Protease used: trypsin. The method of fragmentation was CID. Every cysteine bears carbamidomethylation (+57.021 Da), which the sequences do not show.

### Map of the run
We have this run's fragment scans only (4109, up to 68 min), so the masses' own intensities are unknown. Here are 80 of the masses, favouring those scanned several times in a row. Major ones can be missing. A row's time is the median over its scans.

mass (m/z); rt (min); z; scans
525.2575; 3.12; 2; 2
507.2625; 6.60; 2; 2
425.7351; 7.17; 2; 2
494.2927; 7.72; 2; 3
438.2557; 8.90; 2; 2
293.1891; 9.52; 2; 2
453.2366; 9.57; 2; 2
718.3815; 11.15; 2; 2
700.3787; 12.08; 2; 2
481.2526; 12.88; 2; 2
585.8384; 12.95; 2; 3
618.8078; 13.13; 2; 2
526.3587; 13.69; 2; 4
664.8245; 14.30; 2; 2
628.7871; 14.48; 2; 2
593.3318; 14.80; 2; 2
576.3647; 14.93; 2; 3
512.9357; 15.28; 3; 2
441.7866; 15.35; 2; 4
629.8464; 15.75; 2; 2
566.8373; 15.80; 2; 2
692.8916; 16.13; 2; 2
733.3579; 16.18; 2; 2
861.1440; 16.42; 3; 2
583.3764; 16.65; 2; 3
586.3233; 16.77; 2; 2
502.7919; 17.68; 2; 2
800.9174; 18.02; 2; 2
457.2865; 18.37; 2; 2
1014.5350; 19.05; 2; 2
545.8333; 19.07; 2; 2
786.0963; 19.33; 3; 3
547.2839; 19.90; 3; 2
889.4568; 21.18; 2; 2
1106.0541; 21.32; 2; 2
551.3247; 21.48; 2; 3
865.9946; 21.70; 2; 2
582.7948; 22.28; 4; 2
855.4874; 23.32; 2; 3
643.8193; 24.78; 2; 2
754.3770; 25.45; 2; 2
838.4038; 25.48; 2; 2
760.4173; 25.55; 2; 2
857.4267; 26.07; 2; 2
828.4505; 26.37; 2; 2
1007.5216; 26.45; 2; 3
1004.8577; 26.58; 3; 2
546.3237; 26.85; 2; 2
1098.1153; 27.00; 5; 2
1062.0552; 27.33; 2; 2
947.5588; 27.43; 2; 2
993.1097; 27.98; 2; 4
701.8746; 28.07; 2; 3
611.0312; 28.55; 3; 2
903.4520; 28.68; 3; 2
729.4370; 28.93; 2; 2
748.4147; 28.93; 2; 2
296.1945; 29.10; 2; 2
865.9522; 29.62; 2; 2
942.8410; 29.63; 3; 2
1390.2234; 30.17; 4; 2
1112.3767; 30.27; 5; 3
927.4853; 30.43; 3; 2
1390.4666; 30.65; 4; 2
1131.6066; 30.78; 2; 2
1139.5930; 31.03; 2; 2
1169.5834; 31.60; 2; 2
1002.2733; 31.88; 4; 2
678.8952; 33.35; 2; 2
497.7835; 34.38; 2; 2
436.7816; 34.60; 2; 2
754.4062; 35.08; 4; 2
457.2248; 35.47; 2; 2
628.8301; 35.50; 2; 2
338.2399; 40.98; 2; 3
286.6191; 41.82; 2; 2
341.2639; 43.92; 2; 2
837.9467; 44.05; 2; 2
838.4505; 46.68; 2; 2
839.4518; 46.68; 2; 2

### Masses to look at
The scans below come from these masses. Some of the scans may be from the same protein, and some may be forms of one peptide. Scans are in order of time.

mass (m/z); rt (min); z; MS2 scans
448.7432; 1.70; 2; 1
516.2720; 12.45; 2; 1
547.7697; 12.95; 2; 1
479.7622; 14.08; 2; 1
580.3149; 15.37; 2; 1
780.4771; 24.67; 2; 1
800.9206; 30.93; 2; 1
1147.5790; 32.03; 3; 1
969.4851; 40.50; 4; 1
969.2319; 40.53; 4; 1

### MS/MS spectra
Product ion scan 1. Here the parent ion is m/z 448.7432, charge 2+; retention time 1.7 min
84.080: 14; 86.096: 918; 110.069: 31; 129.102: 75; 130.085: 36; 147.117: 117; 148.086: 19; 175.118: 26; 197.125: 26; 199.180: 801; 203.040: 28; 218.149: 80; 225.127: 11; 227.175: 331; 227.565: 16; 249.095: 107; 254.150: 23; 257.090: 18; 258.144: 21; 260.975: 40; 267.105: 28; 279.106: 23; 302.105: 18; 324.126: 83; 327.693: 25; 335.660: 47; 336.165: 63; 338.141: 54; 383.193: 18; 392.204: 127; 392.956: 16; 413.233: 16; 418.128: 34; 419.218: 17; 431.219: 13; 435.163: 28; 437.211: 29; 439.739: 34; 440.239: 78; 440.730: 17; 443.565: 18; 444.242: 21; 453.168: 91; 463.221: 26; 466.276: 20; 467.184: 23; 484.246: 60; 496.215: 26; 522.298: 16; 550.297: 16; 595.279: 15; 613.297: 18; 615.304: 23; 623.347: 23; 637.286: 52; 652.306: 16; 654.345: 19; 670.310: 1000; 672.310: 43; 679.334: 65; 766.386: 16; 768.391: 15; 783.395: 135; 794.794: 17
Top hit: LIGEHEAK (prob. 99%)
Ion assignments: 218.149 = y2 | 484.246 = y4 | 613.297 = y5 | 670.310 = y6 | 335.660 = y6^2+ | 783.395 = y7 | 392.204 = y7^2+ | 227.175 = b2 | 413.233 = b4 | 550.297 = b5 | 679.334 = b6 | 129.102 = y1-H2O | 130.085 = y1-NH3 | 595.279 = y5-H2O | 652.306 = y6-H2O | 766.386 = y7-NH3 | 383.193 = y7-H2O^2+ | 199.180 = a2 | 522.298 = a5 | 439.739 = prec-H2O^2+ | 440.239 = prec-NH3^2+ | 249.095 = int(EH-H2O) | 267.105 = int(EH) | 324.126 = int(GEH) | 338.141 = int(HEA) | 437.211 = int(IGEH) | 453.168 = int(GEHE) | 467.184 = int(EHEA) | 84.080 = K-NH3 immonium | 86.096 = L/I immonium | 110.069 = H immonium

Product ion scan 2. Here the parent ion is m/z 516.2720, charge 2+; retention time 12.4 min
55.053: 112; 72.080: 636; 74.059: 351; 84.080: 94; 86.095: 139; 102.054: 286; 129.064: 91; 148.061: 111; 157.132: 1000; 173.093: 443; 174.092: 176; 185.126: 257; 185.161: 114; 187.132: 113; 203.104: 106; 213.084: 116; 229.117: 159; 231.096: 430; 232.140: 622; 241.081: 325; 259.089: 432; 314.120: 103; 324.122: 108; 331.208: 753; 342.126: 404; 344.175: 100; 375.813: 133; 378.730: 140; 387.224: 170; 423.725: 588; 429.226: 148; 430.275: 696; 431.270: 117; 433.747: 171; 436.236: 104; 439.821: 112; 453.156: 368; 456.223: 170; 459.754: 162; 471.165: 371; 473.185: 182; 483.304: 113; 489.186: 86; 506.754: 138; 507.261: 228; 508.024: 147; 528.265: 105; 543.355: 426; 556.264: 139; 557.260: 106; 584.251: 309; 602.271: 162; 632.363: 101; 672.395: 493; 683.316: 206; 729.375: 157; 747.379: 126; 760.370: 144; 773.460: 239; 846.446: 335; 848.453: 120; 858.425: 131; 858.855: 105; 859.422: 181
Top hit: EETEIVVGR (prob. 99%)
Ion assignments: 232.140 = y2 | 331.208 = y3 | 430.275 = y4 | 543.355 = y5 | 672.395 = y6 | 773.460 = y7 | 387.224 = y7^2+ | 259.089 = b2 | 489.186 = b4 | 602.271 = b5 | 241.081 = b2-H2O | 342.126 = b3-H2O | 471.165 = b4-H2O | 584.251 = b5-H2O | 683.316 = b6-H2O | 102.054 = a1 | 231.096 = a2 | 507.261 = prec-H2O^2+ | 72.080 = V immonium | 74.059 = T immonium | 86.095 = L/I immonium

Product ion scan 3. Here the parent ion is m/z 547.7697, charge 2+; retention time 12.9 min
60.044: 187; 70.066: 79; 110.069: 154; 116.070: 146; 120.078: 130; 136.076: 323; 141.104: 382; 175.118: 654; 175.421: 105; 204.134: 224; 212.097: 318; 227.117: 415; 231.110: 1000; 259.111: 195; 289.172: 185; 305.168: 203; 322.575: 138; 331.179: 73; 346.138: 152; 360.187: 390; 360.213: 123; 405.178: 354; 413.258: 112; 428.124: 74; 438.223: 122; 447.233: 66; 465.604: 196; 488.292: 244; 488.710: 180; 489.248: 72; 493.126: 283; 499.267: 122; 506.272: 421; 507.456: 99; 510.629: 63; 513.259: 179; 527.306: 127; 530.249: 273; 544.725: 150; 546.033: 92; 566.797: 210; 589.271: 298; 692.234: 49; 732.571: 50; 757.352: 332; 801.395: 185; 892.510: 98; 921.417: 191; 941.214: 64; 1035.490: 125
Top hit: [Gln->pyro-Glu]-QFSSRPAYR (prob. 95%)
Ion assignments: 175.118 = y1 | 506.272 = y4 | 259.111 = b2 | 346.138 = b3 | 589.271 = b5 | 757.352 = b7 | 489.248 = y4-NH3 | 231.110 = a2 | 60.044 = S immonium | 70.066 = P immonium | 136.076 = Y immonium

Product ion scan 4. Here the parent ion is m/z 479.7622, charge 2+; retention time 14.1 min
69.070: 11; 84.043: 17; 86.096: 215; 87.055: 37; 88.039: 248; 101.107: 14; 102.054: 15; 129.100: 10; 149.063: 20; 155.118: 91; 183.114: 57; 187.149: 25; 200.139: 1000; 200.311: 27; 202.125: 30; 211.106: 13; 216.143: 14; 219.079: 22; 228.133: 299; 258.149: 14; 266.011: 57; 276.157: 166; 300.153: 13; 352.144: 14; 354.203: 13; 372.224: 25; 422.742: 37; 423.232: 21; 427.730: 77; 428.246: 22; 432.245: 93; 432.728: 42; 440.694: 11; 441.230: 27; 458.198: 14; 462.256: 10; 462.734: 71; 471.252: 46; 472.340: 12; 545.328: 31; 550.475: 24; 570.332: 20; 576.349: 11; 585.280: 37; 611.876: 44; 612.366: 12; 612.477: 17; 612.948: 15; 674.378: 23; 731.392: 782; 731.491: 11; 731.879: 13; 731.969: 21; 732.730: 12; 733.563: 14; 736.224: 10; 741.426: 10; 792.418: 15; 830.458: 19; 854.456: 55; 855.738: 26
Top hit: NIGELGVEK (prob. 99%)
Ion assignments: 276.157 = y2 | 432.245 = y4 | 545.328 = y5 | 731.392 = y7 | 422.742 = y8^2+ | 228.133 = b2 | 129.100 = y1-H2O | 211.106 = b2-NH3 | 87.055 = a1 | 200.139 = a2 | 471.252 = prec-NH3^2+ | 300.153 = int(IGE) | 84.043 = E-H2O immonium | 86.096 = L/I immonium | 101.107 = K immonium | 102.054 = E immonium

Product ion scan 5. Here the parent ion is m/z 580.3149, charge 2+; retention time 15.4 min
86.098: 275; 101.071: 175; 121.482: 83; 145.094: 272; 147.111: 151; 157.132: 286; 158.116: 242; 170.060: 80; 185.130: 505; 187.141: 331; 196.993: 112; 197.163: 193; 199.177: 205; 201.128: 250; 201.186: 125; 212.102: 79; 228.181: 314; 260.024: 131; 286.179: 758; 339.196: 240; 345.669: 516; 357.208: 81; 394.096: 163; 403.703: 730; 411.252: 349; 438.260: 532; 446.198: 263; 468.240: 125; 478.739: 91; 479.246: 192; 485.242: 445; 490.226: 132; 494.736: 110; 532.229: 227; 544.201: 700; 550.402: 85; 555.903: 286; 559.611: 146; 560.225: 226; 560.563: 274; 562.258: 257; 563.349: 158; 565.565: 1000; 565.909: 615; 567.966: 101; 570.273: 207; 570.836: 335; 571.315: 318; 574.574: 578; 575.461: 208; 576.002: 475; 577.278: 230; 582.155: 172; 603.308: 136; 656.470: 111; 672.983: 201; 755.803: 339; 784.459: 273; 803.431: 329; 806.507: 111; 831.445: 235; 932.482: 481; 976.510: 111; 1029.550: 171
Top hit: LATALSLNNN[Deamidated]K (prob. 50%); LATALSLN[Deamidated]NNK (prob. 15%); LATALSLNN[Deamidated]NK (prob. 10%); anything else (prob. 25%)
The site of the modification is ambiguous.
Ion assignments, assuming the first: 147.111 = y1 | 490.226 = y4 | 603.308 = y5 | 345.669 = y6^2+ | 803.431 = y7 | 185.130 = b2 | 286.179 = b3 | 357.208 = b4 | 784.459 = b8 | 479.246 = y9-H2O^2+ | 339.196 = b4-H2O | 157.132 = a2 | 571.315 = prec-H2O^2+ | 86.098 = L/I immonium

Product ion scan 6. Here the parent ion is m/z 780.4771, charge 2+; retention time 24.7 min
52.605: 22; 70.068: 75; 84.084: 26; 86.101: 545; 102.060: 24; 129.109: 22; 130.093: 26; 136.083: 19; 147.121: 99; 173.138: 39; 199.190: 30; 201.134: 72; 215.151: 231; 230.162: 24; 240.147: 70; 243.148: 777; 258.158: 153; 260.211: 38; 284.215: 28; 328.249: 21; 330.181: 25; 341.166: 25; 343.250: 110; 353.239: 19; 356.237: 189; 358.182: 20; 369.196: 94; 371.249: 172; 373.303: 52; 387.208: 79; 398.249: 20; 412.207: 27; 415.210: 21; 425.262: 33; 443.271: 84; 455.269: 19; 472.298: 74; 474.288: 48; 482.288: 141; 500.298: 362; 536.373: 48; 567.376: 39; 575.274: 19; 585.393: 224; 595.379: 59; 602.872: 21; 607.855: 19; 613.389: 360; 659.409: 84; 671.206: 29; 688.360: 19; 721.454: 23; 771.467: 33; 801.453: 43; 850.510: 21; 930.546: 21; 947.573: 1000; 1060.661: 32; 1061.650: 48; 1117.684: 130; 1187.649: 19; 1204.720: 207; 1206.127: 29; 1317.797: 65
Top hit: AKRSGIIIYAIGIGK (prob. 75%); anything else (prob. 25%)
Ion assignments: 947.573 = y9 | 474.288 = y9^2+ | 1060.661 = y10 | 1117.684 = y11 | 1204.720 = y12 | 602.872 = y12^2+ | 356.237 = b3 | 443.271 = b4 | 500.298 = b5 | 613.389 = b6 | 930.546 = y9-NH3 | 425.262 = b4-H2O | 482.288 = b5-H2O | 595.379 = b6-H2O | 328.249 = a3 | 472.298 = a5 | 771.467 = prec-H2O^2+

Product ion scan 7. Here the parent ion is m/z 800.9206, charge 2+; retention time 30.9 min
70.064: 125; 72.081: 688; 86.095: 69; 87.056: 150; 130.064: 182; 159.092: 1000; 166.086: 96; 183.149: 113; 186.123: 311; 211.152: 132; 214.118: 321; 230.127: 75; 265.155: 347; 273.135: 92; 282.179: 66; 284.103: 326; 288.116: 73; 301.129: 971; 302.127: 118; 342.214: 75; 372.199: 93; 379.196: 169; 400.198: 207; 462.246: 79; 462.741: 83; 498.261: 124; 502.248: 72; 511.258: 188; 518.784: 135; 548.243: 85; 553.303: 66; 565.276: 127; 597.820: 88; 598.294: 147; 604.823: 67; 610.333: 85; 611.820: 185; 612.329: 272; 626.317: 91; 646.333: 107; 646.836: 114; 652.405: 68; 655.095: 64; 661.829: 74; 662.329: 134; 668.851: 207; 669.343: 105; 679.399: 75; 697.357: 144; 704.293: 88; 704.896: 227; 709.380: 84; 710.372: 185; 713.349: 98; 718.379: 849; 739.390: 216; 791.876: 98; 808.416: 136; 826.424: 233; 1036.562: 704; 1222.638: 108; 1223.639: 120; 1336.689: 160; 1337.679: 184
Top hit: IPASELQSPIWNVF (prob. 98%)
Ion assignments: 166.086 = y1 | 265.155 = y2 | 379.196 = y3 | 565.276 = y4 | 282.179 = b3 | 498.261 = b5 | 739.390 = b7 | 826.424 = b8 | 1036.562 = b10 | 1222.638 = b11 | 1336.689 = b12 | 548.243 = y4-NH3 | 808.416 = b8-H2O | 183.149 = a2 | 288.116 = int(ASE) | 400.198 = int(WNV) | 610.333 = int(PIWNV) | 70.064 = P immonium | 72.081 = V immonium | 86.095 = L/I immonium | 87.056 = N immonium | 159.092 = W immonium | 1223.639 = b11 M+1

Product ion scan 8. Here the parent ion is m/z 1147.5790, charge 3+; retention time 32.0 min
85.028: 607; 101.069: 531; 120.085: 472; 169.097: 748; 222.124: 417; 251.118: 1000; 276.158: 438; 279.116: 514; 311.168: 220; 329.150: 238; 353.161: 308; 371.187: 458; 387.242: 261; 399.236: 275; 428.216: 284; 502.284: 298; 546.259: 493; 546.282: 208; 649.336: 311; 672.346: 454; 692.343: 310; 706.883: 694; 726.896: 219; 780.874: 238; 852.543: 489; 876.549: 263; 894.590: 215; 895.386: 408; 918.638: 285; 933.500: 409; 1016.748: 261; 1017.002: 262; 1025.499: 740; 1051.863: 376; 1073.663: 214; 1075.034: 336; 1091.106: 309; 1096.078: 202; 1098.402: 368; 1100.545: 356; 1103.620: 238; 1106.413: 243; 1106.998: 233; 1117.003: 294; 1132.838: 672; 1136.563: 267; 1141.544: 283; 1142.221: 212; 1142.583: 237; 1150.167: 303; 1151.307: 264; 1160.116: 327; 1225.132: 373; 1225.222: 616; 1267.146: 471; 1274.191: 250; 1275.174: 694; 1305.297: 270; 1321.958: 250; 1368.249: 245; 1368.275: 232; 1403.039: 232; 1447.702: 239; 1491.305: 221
Top hit: unassigned

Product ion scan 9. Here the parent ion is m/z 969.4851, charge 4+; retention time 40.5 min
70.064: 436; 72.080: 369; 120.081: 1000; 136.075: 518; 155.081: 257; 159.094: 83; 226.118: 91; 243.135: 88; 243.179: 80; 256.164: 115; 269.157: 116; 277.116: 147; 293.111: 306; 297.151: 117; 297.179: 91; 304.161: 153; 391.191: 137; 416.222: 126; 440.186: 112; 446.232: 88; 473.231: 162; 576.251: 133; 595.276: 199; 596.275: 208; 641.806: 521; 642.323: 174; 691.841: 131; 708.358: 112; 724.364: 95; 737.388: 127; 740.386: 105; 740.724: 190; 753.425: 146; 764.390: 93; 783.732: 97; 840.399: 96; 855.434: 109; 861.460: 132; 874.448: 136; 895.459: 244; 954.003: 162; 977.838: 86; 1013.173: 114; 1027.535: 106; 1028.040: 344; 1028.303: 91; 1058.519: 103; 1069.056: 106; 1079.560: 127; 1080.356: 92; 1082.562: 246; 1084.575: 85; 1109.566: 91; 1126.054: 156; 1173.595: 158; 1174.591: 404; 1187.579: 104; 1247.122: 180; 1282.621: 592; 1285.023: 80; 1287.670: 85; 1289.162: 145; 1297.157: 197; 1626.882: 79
Top hit: LEWPKVPSN[Deamidated]VRSVVEWFYEFVPGAAFMLGFSER (prob. 45%); LEWPKVPSNVRSVVEWFYEFVPGAAFMLGFSER with an M+1 precursor (prob. 10%); anything else (prob. 45%)
The 1 Da shift has two readings: isotope or deamidation.
Ion assignments, assuming the first: 304.161 = y2 | 391.191 = y3 | 595.276 = y5 | 708.358 = y6 | 1282.621 = y12 | 641.806 = y12^2+ | 243.135 = b2 | 753.425 = b6 | 861.460 = b15^2+ | 1028.040 = b17^2+ | 1109.566 = b18^2+ | 1297.157 = b21^2+ | 155.081 = int(PG) | 226.118 = int(PGA) | 277.116 = int(EF) | 293.111 = int(YE) | 642.323 = int(PSN[Deamidated]VRS) | 70.064 = P immonium | 72.080 = V immonium | 120.081 = F immonium | 136.075 = Y immonium | 159.094 = W immonium

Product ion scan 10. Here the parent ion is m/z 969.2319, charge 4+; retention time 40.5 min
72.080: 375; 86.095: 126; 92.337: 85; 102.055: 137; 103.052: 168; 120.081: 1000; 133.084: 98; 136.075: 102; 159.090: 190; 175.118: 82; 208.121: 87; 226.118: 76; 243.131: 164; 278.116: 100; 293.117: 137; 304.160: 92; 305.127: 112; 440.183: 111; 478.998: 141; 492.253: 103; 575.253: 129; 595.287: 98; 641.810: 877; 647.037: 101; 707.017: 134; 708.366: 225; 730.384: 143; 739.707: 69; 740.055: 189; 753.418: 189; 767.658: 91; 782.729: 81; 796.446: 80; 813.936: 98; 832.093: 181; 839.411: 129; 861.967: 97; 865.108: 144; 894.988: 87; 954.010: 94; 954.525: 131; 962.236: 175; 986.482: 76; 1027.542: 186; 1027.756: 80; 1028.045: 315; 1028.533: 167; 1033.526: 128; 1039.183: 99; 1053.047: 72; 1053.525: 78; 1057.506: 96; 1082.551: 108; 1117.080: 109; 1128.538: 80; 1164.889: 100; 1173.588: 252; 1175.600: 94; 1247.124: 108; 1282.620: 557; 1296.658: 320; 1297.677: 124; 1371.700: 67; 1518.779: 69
Top hit: LEWPKVPSNVRSVVEWFYEFVPGAAFMLGFSER (prob. 99%)
Ion assignments: 175.118 = y1 | 304.160 = y2 | 595.287 = y5 | 708.366 = y6 | 839.411 = y7 | 986.482 = y8 | 1057.506 = y9 | 1128.538 = y10 | 1282.620 = y12 | 641.810 = y12^2+ | 243.131 = b2 | 753.418 = b6 | 796.446 = b14^2+ | 954.010 = b16^2+ | 1027.542 = b17^2+ | 739.707 = b18^3+ | 1173.588 = b19^2+ | 782.729 = b19^3+ | 1247.124 = b20^2+ | 1296.658 = b21^2+ | 1033.526 = b9-H2O | 226.118 = int(PGA) | 72.080 = V immonium | 86.095 = L/I immonium | 102.055 = E immonium | 120.081 = F immonium | 136.075 = Y immonium | 159.090 = W immonium | 1028.045 = b17^2+ M+1

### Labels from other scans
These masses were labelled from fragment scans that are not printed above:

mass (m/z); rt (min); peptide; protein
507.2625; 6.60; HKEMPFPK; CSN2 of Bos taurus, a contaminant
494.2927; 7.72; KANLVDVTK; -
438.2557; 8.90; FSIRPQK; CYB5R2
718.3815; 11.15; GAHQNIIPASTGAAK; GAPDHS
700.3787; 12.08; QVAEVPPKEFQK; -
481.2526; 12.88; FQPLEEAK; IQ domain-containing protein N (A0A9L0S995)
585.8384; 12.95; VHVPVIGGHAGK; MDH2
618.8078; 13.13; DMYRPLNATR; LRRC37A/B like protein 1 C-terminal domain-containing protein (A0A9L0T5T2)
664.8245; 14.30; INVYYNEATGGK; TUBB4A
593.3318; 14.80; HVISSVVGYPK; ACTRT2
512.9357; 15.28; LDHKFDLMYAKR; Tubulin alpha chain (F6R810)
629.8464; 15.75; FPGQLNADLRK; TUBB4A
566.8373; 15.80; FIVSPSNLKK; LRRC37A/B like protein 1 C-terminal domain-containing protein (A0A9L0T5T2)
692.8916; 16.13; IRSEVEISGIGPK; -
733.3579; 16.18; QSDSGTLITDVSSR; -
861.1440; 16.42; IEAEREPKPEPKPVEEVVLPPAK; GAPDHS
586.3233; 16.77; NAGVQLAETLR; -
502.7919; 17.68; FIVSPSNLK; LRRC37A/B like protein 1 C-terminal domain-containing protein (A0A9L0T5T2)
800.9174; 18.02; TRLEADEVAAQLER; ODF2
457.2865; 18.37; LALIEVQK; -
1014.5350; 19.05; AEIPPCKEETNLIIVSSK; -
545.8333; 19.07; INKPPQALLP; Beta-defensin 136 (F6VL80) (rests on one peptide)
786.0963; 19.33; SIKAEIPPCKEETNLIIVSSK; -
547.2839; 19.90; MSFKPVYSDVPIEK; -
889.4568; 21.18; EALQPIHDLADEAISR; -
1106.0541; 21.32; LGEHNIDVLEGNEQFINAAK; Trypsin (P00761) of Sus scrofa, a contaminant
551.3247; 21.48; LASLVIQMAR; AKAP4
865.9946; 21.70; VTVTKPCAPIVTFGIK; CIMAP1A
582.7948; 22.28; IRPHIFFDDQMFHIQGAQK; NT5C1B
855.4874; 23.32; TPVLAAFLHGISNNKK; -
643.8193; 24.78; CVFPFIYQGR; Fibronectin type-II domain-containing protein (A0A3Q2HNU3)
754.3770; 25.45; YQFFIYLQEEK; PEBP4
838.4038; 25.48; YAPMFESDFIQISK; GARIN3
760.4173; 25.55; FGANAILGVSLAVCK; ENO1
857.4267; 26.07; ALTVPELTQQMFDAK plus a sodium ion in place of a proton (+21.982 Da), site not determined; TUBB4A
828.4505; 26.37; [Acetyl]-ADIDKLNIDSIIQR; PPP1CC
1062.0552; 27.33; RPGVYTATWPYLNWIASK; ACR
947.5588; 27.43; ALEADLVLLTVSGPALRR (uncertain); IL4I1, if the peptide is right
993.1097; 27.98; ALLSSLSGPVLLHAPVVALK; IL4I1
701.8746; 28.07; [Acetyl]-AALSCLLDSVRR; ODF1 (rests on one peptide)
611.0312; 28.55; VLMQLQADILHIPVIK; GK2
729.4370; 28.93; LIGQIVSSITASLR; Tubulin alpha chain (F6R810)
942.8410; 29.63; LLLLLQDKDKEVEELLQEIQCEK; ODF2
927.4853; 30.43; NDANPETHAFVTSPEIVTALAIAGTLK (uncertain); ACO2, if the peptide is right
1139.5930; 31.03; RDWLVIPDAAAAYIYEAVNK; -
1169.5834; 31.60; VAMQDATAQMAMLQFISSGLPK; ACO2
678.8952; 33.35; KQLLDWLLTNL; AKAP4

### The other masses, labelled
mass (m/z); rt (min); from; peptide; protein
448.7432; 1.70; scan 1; LIGEHEAK; -
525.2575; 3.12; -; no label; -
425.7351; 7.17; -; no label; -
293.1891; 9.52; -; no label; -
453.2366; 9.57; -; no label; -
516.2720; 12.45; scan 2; EETEIVVGR; -
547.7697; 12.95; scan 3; [Gln->pyro-Glu]-QFSSRPAYR; -
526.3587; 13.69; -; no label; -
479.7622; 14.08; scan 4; NIGELGVEK; -
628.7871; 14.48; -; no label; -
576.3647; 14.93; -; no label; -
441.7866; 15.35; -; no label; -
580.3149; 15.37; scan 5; LATALSLNNN[Deamidated]K (uncertain); -
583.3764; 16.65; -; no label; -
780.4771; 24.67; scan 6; AKRSGIIIYAIGIGK (uncertain); -
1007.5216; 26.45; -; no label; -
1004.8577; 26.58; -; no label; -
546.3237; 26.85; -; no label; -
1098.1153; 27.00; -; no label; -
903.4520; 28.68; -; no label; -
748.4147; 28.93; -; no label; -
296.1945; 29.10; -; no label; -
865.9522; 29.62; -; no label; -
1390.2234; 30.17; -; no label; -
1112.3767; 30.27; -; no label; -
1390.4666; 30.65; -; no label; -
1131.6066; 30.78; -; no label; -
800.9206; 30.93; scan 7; IPASELQSPIWNVF; -
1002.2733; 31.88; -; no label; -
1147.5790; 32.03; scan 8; no label; -
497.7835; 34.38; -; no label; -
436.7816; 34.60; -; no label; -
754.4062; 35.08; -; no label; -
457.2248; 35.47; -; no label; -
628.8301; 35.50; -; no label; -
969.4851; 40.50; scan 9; LEWPKVPSN[Deamidated]VRSVVEWFYEFVPGAAFMLGFSER (only a guess); -
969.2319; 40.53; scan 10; LEWPKVPSNVRSVVEWFYEFVPGAAFMLGFSER; -
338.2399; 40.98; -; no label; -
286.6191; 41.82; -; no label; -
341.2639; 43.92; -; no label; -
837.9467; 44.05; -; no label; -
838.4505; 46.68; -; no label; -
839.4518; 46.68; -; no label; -